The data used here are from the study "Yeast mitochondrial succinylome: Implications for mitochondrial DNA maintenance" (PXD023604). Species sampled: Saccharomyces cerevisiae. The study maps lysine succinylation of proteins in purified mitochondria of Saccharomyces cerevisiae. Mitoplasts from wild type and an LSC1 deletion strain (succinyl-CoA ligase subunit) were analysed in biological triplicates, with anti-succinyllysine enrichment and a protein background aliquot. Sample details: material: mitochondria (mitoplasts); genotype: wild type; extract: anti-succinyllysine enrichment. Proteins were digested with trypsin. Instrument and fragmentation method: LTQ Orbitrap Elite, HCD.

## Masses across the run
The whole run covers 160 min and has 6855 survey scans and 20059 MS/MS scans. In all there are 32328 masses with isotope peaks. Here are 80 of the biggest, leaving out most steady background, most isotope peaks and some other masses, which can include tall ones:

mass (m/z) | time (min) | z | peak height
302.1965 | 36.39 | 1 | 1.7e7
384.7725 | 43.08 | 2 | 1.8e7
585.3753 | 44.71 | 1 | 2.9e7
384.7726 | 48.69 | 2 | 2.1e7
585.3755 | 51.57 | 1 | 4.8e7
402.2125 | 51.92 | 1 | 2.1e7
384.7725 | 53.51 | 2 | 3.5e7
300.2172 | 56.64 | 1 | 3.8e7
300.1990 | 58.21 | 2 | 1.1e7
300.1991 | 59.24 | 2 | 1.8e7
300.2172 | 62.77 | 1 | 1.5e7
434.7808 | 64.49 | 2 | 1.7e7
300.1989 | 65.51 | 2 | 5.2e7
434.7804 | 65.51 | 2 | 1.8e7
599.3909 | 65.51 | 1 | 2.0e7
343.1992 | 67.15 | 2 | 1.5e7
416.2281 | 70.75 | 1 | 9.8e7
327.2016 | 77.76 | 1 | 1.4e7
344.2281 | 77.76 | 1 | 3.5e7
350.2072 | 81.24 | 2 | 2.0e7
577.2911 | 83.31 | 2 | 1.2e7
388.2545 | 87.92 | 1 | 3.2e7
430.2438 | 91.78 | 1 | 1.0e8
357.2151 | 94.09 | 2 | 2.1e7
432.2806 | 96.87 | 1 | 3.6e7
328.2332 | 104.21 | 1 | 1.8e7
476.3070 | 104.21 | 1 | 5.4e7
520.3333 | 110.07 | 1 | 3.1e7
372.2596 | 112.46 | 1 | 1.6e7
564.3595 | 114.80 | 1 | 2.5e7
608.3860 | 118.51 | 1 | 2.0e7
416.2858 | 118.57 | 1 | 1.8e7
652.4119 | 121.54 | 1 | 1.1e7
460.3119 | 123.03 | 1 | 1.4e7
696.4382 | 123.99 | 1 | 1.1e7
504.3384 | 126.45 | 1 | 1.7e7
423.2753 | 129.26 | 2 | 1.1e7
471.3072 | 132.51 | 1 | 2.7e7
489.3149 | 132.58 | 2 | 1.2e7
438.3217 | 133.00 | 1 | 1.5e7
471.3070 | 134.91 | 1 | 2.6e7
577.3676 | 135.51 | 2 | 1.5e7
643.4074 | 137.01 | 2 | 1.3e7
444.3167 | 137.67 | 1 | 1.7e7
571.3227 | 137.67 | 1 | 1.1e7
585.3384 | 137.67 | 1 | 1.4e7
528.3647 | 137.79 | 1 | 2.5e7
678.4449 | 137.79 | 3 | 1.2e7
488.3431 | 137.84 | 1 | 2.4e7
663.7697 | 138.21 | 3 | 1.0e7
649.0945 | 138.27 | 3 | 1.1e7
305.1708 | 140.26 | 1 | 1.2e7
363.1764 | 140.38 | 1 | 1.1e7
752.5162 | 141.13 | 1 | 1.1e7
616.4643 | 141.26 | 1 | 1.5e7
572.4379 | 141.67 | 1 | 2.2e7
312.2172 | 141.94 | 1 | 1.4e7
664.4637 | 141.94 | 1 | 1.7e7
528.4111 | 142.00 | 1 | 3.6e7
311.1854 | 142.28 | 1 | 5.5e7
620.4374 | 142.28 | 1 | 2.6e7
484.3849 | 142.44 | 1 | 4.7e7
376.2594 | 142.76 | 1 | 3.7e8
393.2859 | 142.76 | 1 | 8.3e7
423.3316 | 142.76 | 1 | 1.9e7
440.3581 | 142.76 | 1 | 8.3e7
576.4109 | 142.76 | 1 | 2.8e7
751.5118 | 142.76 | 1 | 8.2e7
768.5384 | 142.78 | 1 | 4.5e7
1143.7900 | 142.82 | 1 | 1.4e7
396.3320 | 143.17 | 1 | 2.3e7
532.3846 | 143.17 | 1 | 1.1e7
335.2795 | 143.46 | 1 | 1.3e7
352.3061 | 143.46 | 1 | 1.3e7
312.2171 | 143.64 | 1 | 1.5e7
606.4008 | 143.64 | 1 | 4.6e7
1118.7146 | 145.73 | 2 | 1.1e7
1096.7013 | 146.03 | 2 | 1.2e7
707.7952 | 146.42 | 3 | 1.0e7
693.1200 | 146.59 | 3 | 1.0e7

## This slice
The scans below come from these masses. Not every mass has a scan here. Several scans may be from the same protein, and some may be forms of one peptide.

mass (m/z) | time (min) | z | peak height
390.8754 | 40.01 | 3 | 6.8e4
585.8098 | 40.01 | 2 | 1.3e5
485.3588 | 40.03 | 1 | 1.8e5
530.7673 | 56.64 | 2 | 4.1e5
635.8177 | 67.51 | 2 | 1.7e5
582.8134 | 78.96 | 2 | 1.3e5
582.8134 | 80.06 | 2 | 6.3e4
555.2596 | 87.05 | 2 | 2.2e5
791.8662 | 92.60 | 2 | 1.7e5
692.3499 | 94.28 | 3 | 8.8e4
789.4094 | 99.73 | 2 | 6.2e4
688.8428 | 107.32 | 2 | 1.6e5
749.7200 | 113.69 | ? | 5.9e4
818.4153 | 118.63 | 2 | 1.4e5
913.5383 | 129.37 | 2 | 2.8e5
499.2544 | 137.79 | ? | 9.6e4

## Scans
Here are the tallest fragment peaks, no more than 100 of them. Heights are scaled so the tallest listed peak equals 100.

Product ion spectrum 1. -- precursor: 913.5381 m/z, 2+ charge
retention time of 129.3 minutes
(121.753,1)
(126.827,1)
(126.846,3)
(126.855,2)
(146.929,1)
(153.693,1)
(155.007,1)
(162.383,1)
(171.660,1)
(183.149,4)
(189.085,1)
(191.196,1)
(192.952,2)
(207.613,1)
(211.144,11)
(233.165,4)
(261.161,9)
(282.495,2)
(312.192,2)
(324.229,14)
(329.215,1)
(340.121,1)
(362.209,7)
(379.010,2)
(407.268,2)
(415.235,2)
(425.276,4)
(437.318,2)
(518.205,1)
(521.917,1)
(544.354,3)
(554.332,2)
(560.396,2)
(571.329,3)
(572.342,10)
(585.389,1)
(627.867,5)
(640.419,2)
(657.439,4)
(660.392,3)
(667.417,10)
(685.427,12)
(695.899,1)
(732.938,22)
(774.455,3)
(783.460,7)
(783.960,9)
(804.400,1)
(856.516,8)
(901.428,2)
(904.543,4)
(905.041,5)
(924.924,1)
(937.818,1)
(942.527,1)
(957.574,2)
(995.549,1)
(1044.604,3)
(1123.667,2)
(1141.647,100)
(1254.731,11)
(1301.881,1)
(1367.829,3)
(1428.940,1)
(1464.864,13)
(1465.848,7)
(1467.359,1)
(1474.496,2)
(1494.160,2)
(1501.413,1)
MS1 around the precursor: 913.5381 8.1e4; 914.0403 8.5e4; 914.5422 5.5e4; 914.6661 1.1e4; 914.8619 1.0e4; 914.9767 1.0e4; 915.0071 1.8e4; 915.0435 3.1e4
Marked peaks: 660.39: y6, 856.52: y8 +PV, 957.57: y9 +T, 1044.60: y10 +S, 1141.65: y11 +P, 571.33: y11²⁺, 1254.73: y12 +L, 627.87: y12²⁺, 1367.83: y13 +L, 1464.86: y14 +P, 732.94: y14²⁺, 783.46: y15²⁺ +T, 261.16: b2 +LF, 362.21: b3 +T, 572.34: b5 +PL, 685.43: b6 +L, 774.46: y15-H2O²⁺, 554.33: b5-H2O, 667.42: b6-H2O, 233.17: a2, 904.54: precursor-H2O²⁺, 905.04: precursor-NH3²⁺, 183.15: int(PL-CO), 189.09: int(ST), 211.14: int(PL), 312.19: int(TPL), 324.23: int(PLL), 425.28: int(TPLL), 783.96: y15²⁺ 13C
Candidate: LFTPLLPSTPVGTIELK (confidence 0.99)
From: External NADH-ubiquinone oxidoreductase 1, mitochondrial (NDE1, P40215)

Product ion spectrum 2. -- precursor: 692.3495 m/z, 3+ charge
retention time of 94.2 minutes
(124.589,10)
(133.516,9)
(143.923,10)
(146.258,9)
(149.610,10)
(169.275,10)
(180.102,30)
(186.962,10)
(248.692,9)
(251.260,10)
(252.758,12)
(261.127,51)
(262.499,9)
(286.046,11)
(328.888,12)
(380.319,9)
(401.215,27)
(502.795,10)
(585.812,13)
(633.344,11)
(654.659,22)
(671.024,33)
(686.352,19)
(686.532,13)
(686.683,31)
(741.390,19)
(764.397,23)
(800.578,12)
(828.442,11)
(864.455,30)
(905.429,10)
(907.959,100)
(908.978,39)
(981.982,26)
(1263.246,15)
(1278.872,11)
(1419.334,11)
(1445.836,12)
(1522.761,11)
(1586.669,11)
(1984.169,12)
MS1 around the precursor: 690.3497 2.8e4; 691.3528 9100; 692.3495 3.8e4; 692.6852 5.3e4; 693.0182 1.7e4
Marked peaks: 401.22: y3 +PER, 741.39: y6 +PKD, 585.81: y11²⁺, 764.40: y13²⁺ +EK(succ), 864.46: y15²⁺ +SI, 907.96: y16²⁺ +S, 654.66: y17³⁺ +M(ox), 261.13: b2 +IM(ox), 905.43: b7, 686.35: precursor-H2O³⁺, 686.68: precursor-NH3³⁺
Candidate: IM(ox)SSIEK(succ)AASLSPKDPER (confidence 0.90)
From: External NADH-ubiquinone oxidoreductase 1, mitochondrial (NDE1, P40215)

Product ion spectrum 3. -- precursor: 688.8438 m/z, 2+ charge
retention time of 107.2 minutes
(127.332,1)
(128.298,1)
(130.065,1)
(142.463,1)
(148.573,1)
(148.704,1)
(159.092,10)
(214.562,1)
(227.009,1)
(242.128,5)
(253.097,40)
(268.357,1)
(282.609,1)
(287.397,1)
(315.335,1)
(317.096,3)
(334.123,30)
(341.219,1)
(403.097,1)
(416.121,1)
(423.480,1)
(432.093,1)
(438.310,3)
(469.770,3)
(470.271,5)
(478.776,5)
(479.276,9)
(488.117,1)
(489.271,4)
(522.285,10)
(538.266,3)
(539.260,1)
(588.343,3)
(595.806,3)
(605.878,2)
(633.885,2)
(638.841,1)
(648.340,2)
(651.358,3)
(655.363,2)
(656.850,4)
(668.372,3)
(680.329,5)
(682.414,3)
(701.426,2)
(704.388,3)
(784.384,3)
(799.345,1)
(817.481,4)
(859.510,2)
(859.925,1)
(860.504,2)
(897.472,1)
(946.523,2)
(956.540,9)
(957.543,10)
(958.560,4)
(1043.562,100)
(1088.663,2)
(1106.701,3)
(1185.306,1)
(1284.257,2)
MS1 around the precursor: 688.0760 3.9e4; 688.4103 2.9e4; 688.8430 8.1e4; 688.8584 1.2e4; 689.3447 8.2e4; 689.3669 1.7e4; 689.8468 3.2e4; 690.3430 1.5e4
Marked peaks: 704.39: y5, 817.48: y6 +L, 946.52: y7 +E, 1043.56: y8 +P, 522.29: y8²⁺, 595.81: y9²⁺ +M(ox), 334.12: b2 +WM(ox), 656.85: precursor-CH4SO²⁺, 680.33: precursor-NH3²⁺, 159.09: imm W
Candidate: WM(ox)PELSKEIK(succ) (confidence 0.85); WM(ox)PELSK(succ)EIK (confidence 0.10)
From: External NADH-ubiquinone oxidoreductase 1, mitochondrial (NDE1, P40215)

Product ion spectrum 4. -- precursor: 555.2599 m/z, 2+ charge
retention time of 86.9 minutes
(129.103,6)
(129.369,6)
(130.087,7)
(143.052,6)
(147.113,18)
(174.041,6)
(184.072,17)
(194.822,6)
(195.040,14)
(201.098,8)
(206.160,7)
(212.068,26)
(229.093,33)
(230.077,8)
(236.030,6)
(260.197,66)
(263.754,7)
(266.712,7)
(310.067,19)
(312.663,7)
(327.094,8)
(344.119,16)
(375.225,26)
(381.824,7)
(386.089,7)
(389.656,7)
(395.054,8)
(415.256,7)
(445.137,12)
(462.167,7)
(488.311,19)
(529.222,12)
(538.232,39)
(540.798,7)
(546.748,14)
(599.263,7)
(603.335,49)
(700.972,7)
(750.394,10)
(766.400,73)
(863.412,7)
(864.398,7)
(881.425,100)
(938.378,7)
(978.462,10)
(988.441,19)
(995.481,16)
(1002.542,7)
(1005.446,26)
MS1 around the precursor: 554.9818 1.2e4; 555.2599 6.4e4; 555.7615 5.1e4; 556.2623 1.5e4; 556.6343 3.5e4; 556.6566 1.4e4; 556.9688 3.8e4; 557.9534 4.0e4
Marked peaks: 147.11: y1 +K, 260.20: y2 +L, 375.23: y3 +D, 488.31: y4 +L, 603.34: y5 +D, 766.40: y6 +Y, 881.43: y7 +D, 229.09: b2 +NN, 344.12: b3 +D, 129.10: y1-H2O, 130.09: y1-NH3, 863.41: y7-H2O, 864.40: y7-NH3, 212.07: b2-NH3, 327.09: b3-NH3, 201.10: a2, 546.75: precursor-NH3²⁺, 230.08: int(ND)
Candidate: NNDYDLDLK (confidence 0.99)
From: External NADH-ubiquinone oxidoreductase 1, mitochondrial (NDE1, P40215)

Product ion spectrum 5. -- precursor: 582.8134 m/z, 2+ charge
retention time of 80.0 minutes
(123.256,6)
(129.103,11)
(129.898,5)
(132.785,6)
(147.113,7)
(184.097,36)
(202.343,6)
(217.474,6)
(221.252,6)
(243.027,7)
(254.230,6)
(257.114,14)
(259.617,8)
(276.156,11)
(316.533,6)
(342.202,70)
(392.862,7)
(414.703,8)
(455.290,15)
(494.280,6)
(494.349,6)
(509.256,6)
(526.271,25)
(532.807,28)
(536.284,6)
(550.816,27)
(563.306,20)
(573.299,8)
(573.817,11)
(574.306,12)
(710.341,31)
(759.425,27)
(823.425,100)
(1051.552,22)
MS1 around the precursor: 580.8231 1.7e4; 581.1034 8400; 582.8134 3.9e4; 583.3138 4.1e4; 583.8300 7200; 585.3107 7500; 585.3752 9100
Marked peaks: 147.11: y1 +K, 276.16: y2 +E, 563.31: y5 +SSI, 710.34: y6 +M(ox), 823.43: y7 +I, 526.27: y8²⁺ +K(succ), 342.20: b2 +LK(succ), 455.29: b3 +I, 129.10: y1-H2O, 759.43: y7-CH4SO, 550.82: precursor-CH4SO²⁺, 573.82: precursor-H2O²⁺, 574.31: precursor-NH3²⁺
Candidate: LK(succ)IM(ox)SSIEK (confidence 0.99)
From: External NADH-ubiquinone oxidoreductase 1, mitochondrial (NDE1, P40215)

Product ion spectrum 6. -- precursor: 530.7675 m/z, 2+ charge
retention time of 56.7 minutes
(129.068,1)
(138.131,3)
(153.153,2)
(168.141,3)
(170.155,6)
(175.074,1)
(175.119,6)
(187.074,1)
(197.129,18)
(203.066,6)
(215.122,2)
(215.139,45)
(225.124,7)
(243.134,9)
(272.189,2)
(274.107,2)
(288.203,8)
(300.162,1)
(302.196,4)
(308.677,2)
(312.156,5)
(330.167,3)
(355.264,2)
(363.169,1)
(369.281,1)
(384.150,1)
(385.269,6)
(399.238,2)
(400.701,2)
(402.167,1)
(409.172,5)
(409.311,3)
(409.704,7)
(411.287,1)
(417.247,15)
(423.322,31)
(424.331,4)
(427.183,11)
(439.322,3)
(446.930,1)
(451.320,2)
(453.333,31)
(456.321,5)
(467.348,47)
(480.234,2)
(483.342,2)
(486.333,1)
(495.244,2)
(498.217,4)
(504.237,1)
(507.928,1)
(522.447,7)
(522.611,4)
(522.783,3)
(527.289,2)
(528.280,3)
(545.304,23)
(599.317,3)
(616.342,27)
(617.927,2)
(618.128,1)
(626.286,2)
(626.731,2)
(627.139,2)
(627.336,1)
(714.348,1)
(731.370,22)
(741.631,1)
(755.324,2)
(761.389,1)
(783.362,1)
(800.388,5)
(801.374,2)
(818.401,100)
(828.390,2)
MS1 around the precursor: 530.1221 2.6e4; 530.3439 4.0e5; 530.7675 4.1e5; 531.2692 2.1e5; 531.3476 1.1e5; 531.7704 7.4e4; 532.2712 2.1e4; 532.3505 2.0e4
Marked peaks: 175.12: y1 +R, 288.20: y2 +I, 417.25: y3 +E, 545.30: y4 +Q, 616.34: y5 +A, 308.68: y5²⁺, 731.37: y6 +D, 818.40: y7 +S, 409.70: y7²⁺, 243.13: b2 +EI, 330.17: b3 +S, 399.24: y3-H2O, 527.29: y4-H2O, 528.28: y4-NH3, 599.32: y5-NH3, 300.16: y5-NH3²⁺, 714.35: y6-NH3, 800.39: y7-H2O, 801.37: y7-NH3, 400.70: y7-H2O²⁺, 225.12: b2-H2O, 312.16: b3-H2O, 427.18: b4-H2O, 498.22: b5-H2O, 755.32: b7-H2O, 215.14: a2, 203.07: int(SD)
Candidate: EISDAQEIR (confidence 0.99)
From: External NADH-ubiquinone oxidoreductase 1, mitochondrial (NDE1, P40215)

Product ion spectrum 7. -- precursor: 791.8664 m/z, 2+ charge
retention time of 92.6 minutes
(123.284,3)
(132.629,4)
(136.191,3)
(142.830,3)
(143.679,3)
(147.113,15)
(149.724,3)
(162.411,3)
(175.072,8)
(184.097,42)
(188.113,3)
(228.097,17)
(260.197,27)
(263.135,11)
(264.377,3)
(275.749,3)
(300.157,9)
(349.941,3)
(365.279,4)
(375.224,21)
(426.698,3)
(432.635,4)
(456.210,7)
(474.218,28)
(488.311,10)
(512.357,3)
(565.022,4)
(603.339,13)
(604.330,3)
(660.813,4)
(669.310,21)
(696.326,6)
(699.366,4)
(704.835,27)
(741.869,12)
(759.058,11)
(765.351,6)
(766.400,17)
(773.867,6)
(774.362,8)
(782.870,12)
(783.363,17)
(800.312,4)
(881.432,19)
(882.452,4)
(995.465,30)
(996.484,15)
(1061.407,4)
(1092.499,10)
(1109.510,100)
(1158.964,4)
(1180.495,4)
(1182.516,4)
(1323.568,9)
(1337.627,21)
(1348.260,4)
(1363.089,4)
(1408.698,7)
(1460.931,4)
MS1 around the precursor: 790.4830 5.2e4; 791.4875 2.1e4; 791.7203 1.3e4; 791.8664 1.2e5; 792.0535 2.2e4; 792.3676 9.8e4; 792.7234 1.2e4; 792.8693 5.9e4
Against scan 4, the neutral mass is about 473.21 Da heavier. The peaks in common include that scan's y1, y2, y3, y4, y5, y6 and y7.
Marked peaks: 147.11: y1 +K, 260.20: y2 +L, 375.22: y3 +D, 488.31: y4 +L, 603.34: y5 +D, 766.40: y6 +Y, 881.43: y7 +D, 995.47: y8 +N, 1109.51: y9 +N, 1337.63: y10 +K(succ), 669.31: y10²⁺, 704.84: y11²⁺ +A, 175.07: b2 +SS, 474.22: b4 +AK(succ), 1092.50: y9-NH3, 660.81: y10-NH3²⁺, 696.33: y11-NH3²⁺, 228.10: b3-H2O, 456.21: b4-H2O, 800.31: b7-NH3, 782.87: precursor-H2O²⁺, 783.36: precursor-NH3²⁺, 300.16: int(AK(succ))
Candidate: SSAK(succ)NNDYDLDLK (confidence 0.99)
From: External NADH-ubiquinone oxidoreductase 1, mitochondrial (NDE1, P40215)

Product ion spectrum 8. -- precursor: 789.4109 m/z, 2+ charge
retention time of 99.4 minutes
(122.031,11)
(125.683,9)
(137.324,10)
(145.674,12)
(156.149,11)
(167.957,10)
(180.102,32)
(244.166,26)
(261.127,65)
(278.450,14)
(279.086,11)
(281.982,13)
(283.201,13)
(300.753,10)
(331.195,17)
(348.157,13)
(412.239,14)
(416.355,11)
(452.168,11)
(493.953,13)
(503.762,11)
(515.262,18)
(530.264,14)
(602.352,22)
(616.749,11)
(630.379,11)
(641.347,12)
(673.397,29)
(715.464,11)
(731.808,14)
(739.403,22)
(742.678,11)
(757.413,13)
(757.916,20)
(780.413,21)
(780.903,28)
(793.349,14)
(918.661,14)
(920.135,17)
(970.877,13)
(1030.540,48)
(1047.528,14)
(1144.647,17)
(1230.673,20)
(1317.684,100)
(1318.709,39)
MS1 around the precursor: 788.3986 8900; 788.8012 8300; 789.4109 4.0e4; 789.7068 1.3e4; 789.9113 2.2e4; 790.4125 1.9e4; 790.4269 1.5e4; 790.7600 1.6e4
Marked peaks: 244.17: y2 +PK, 331.20: y3 +S, 602.35: y6 +ASL, 673.40: y7 +A, 1030.54: y9 +EK(succ), 1230.67: y11 +SI, 1317.68: y12 +S, 261.13: b2 +IM(ox), 348.16: b3 +S, 530.26: b5-H2O, 757.41: precursor-CH4SO²⁺, 780.41: precursor-H2O²⁺, 780.90: precursor-NH3²⁺, 757.92: precursor-CH4SO²⁺ 13C
Candidate: IM(ox)SSIEK(succ)AASLSPK (confidence 0.99)
From: External NADH-ubiquinone oxidoreductase 1, mitochondrial (NDE1, P40215)

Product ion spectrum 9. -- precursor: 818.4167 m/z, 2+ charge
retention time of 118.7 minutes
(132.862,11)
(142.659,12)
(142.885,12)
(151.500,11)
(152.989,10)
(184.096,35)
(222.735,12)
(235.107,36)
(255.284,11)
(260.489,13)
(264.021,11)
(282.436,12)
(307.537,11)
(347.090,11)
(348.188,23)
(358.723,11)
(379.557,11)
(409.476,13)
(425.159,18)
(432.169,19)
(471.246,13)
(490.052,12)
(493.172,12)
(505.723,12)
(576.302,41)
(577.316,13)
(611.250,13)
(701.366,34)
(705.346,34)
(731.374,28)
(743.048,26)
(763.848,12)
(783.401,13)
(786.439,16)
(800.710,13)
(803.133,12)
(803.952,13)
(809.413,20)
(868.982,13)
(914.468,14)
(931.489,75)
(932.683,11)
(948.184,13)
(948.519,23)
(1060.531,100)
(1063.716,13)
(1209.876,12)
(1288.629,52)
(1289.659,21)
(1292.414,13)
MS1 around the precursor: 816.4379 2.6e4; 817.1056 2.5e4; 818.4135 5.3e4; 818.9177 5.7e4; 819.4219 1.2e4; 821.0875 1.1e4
Marked peaks: 731.37: y6, 931.49: y8 +IS, 1060.53: y9 +E, 1288.63: y10 +K(succ), 701.37: y11²⁺ +L, 235.11: b2 +SF, 348.19: b3 +L, 576.30: b4 +K(succ), 705.35: b5 +E, 914.47: y8-NH3, 809.41: precursor-H2O²⁺, 471.25: int(LK(succ)E)
Candidate: SFLK(succ)EISDAQEIR (confidence 0.40); another sequence or form (confidence 0.60)
From: External NADH-ubiquinone oxidoreductase 1, mitochondrial (NDE1, P40215), if the peptide is right

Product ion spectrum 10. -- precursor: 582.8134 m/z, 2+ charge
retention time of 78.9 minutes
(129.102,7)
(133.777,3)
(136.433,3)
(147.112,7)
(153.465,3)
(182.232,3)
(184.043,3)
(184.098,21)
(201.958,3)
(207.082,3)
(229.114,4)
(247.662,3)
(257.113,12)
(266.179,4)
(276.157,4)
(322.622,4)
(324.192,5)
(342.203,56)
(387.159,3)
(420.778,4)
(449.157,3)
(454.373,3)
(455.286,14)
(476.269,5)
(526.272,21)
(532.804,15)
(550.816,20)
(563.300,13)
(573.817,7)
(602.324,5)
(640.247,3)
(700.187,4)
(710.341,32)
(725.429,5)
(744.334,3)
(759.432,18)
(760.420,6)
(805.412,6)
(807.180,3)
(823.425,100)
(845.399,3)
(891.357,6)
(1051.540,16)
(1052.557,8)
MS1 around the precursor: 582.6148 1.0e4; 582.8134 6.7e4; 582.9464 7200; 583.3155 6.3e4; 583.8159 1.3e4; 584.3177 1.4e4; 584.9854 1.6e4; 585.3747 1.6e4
The same precursor as scan 5. The peaks in common include that scan's b2, b3, y1, y2, y5, y6, y7 and y8²⁺.
Marked peaks: 147.11: y1 +K, 276.16: y2 +E, 476.27: y4 +SI, 563.30: y5 +S, 710.34: y6 +M(ox), 823.43: y7 +I, 1051.54: y8 +K(succ), 526.27: y8²⁺, 342.20: b2 +LK(succ), 455.29: b3 +I, 602.32: b4 +M(ox), 129.10: y1-H2O, 759.43: y7-CH4SO, 805.41: y7-H2O, 324.19: b2-H2O, 550.82: precursor-CH4SO²⁺, 573.82: precursor-H2O²⁺
Candidate: LK(succ)IM(ox)SSIEK (confidence 0.99)
From: External NADH-ubiquinone oxidoreductase 1, mitochondrial (NDE1, P40215)

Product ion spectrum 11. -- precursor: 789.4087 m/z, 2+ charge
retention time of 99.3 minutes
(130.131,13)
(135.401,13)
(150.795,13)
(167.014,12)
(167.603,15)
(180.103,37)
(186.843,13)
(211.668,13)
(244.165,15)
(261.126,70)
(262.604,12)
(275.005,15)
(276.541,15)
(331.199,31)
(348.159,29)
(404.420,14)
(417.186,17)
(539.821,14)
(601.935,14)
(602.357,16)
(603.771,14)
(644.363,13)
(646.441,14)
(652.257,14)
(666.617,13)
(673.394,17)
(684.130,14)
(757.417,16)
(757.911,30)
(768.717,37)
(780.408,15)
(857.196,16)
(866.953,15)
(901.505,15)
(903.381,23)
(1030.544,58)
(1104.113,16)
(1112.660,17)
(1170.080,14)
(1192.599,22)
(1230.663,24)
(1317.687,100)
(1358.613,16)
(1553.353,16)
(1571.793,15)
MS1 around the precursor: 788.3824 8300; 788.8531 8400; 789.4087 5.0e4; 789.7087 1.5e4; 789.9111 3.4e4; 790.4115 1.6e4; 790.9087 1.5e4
The same precursor as scan 8 and at about the same time. The peaks in common include that scan's b3, y2, y3, y6, y7, y9, y11 and y12.
Marked peaks: 244.17: y2 +PK, 331.20: y3 +S, 602.36: y6 +ASL, 673.39: y7 +A, 901.51: y8 +K(succ), 1030.54: y9 +E, 1230.66: y11 +SI, 1317.69: y12 +S, 261.13: b2 +IM(ox), 348.16: b3 +S, 417.19: b4-H2O, 780.41: precursor-H2O²⁺
Candidate: IM(ox)SSIEK(succ)AASLSPK (confidence 0.99)
From: External NADH-ubiquinone oxidoreductase 1, mitochondrial (NDE1, P40215)

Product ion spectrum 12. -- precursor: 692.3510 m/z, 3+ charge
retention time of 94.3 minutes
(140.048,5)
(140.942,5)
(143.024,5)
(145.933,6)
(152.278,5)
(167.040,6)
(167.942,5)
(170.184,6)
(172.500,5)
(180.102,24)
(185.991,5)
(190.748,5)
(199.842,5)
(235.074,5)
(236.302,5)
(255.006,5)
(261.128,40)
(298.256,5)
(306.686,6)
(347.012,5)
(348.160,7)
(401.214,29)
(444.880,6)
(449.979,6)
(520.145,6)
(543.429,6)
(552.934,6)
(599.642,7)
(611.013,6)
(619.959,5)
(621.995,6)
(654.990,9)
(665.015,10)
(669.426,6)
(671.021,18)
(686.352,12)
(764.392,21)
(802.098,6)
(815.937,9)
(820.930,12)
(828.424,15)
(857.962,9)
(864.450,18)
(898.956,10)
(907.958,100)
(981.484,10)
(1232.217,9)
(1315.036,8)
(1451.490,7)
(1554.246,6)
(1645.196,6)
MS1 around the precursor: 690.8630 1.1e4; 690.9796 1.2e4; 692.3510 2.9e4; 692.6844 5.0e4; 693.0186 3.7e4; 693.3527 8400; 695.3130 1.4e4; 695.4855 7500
The same precursor as scan 2 and at about the same time. Recurring here: scan 2's b2, y3, y13²⁺, y15²⁺ and y16²⁺.
Marked peaks: 401.21: y3 +PER, 828.42: y7, 764.39: y13²⁺, 820.93: y14²⁺ +I, 864.45: y15²⁺ +S, 907.96: y16²⁺ +S, 981.48: y17²⁺ +M(ox), 261.13: b2 +IM(ox), 348.16: b3 +S, 898.96: y16-H2O²⁺, 671.02: precursor-CH4SO³⁺, 686.35: precursor-H2O³⁺, 235.07: int(M(ox)S)
Candidate: IM(ox)SSIEK(succ)AASLSPKDPER (confidence 0.90)
From: External NADH-ubiquinone oxidoreductase 1, mitochondrial (NDE1, P40215)

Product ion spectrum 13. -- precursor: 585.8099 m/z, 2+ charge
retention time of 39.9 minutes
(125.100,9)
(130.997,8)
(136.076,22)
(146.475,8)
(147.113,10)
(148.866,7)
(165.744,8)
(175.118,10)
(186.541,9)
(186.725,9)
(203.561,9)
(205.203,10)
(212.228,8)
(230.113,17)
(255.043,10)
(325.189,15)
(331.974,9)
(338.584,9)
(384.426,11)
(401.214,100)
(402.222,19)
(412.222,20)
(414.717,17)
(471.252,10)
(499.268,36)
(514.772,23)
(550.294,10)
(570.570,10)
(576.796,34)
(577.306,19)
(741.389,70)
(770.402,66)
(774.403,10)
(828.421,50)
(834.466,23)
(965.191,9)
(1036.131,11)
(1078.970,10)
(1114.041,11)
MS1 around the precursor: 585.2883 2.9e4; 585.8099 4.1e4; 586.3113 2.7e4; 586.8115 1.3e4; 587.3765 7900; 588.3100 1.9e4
Marked peaks: 175.12: y1 +R, 401.21: y3 +PE, 741.39: y6 +PKD, 828.42: y7 +S, 414.72: y7²⁺, 471.25: y8²⁺ +L, 514.77: y9²⁺ +S, 550.29: y10²⁺ +A, 230.11: b3 +AAS, 770.40: b8, 325.19: b4-H2O, 412.22: b5-H2O
Candidate: AASLSPKDPER (confidence 0.99)
From: External NADH-ubiquinone oxidoreductase 1, mitochondrial (NDE1, P40215)

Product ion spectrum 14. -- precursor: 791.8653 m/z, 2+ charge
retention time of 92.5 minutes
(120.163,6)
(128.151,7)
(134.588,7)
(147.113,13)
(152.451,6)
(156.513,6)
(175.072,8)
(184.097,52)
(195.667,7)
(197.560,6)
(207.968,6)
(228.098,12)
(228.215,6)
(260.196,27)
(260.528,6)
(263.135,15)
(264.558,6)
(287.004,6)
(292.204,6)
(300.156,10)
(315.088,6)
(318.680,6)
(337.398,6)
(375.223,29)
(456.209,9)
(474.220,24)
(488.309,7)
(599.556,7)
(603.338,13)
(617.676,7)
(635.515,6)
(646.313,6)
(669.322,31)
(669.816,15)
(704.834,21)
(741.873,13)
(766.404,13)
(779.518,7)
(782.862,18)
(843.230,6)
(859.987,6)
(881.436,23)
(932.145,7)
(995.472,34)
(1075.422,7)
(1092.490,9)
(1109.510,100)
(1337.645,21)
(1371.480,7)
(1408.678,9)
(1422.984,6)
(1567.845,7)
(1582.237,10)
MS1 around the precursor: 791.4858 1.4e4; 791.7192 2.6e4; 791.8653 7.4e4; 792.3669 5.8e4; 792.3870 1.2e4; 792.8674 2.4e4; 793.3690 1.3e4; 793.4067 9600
Same precursor as scan 7 and at about the same time. Recurring here: scan 7's y5, y6, y7, y8, y9, y10, y10²⁺ and y11²⁺.
Marked peaks: 147.11: y1 +K, 260.20: y2 +L, 375.22: y3 +D, 488.31: y4 +L, 603.34: y5 +D, 766.40: y6 +Y, 881.44: y7 +D, 995.47: y8 +N, 1109.51: y9 +N, 1337.65: y10 +K(succ), 669.32: y10²⁺, 1408.68: y11 +A, 704.83: y11²⁺, 175.07: b2 +SS, 474.22: b4 +AK(succ), 1092.49: y9-NH3, 228.10: b3-H2O, 456.21: b4-H2O, 782.86: precursor-H2O²⁺, 300.16: int(AK(succ))
Candidate: SSAK(succ)NNDYDLDLK (confidence 0.99)
From: External NADH-ubiquinone oxidoreductase 1, mitochondrial (NDE1, P40215)

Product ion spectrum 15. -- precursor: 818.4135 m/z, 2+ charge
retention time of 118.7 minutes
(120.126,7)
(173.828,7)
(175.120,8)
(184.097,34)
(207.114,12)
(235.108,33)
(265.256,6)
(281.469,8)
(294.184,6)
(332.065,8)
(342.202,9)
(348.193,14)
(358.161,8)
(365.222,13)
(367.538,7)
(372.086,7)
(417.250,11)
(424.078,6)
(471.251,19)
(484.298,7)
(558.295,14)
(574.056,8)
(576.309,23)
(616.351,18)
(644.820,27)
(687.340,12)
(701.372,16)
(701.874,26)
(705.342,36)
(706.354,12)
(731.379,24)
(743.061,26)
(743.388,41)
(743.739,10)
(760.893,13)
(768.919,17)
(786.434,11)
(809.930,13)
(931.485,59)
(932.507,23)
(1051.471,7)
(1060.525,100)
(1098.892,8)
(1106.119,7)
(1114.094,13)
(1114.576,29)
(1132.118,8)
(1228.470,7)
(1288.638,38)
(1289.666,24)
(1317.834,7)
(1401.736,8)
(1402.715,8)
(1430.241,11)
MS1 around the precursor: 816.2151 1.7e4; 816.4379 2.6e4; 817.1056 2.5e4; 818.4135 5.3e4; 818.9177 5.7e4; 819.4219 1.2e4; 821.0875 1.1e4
Compared with scan 6, this peptide measures about 575.29 Da heavier. Shared peaks include scan 6's y1, y3, y5 and y6.
Marked peaks: 175.12: y1 +R, 417.25: y3 +EI, 616.35: y5 +AQ, 731.38: y6 +D, 931.49: y8 +IS, 1060.53: y9 +E, 1288.64: y10 +K(succ), 644.82: y10²⁺, 1401.74: y11 +L, 701.37: y11²⁺, 235.11: b2 +SF, 348.19: b3 +L, 576.31: b4 +K(succ), 705.34: b5 +E, 558.30: b4-H2O, 687.34: b5-H2O, 207.11: a2, 342.20: int(LK(succ)), 358.16: int(K(succ)E), 701.87: y11²⁺ 13C
Candidate: SFLK(succ)EISDAQEIR (confidence 0.90)
From: External NADH-ubiquinone oxidoreductase 1, mitochondrial (NDE1, P40215)

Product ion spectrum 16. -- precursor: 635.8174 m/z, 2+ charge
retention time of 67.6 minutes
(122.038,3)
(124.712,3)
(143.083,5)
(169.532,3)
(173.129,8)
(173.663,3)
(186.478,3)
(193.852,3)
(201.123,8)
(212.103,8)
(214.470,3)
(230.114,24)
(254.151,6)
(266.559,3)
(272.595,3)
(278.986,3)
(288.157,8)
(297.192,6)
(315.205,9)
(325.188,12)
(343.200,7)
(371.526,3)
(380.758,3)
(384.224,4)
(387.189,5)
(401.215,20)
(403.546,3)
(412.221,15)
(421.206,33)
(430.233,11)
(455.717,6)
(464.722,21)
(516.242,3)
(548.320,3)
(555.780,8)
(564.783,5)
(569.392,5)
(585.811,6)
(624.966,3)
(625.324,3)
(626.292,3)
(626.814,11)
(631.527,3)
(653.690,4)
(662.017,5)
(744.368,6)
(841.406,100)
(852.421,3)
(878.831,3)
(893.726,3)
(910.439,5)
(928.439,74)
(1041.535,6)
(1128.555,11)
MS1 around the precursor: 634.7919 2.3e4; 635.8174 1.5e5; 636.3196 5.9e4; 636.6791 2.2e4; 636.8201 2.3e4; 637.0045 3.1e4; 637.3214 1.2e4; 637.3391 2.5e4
Relative to scan 13, the neutral mass is about 100.02 Da heavier. Shared peaks include that scan's b3 and y3. Moved by the same mass, divided by the ion's charge: scan 13's y6 to 841.41, y7 to 928.44, y7²⁺ to 464.72, y9²⁺ to 564.78.
Marked peaks: 401.22: y3 +PER, 516.24: y4 +D, 841.41: y6 +PK(succ), 421.21: y6²⁺, 928.44: y7 +S, 464.72: y7²⁺, 1041.54: y8 +L, 1128.56: y9 +S, 564.78: y9²⁺, 143.08: b2 +AA, 230.11: b3 +S, 343.20: b4 +L, 430.23: b5 +S, 910.44: y7-H2O, 455.72: y7-H2O²⁺, 555.78: y9-H2O²⁺, 212.10: b3-H2O, 325.19: b4-H2O, 412.22: b5-H2O, 852.42: b8-H2O, 315.21: a4, 626.81: precursor-H2O²⁺, 173.13: int(SL-CO), 201.12: int(SL), 288.16: int(SLS)
Candidate: AASLSPK(succ)DPER (confidence 0.99)
From: External NADH-ubiquinone oxidoreductase 1, mitochondrial (NDE1, P40215)

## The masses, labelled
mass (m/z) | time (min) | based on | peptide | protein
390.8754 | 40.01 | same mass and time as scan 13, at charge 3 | AASLSPKDPER | NDE1
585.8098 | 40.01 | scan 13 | AASLSPKDPER | NDE1
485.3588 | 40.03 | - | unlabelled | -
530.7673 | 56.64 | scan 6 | EISDAQEIR | NDE1
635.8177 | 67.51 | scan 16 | AASLSPK(succ)DPER | NDE1
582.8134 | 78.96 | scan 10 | LK(succ)IM(ox)SSIEK | NDE1
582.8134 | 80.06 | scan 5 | LK(succ)IM(ox)SSIEK | NDE1
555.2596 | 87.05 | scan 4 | NNDYDLDLK | NDE1
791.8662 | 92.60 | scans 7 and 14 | SSAK(succ)NNDYDLDLK | NDE1
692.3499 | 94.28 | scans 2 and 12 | IM(ox)SSIEK(succ)AASLSPKDPER | NDE1
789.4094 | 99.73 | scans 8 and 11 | IM(ox)SSIEK(succ)AASLSPK | NDE1
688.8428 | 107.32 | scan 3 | WM(ox)PELSKEIK(succ) (site uncertain) | NDE1
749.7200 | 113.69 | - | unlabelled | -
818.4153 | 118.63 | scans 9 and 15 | SFLK(succ)EISDAQEIR | NDE1
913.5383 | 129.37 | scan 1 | LFTPLLPSTPVGTIELK | NDE1
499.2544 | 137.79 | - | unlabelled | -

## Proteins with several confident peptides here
- Scans 1, 2, 3, 4, 5, 6, 7, 8, 10, 11, 12, 13, 14, 15 and 16: 10 peptides of External NADH-ubiquinone oxidoreductase 1, mitochondrial (NDE1, P40215). These scans cover residues 148-164, 202-214, 239-271 and 304-313 of its 560 residues. Scan 9 may belong here too.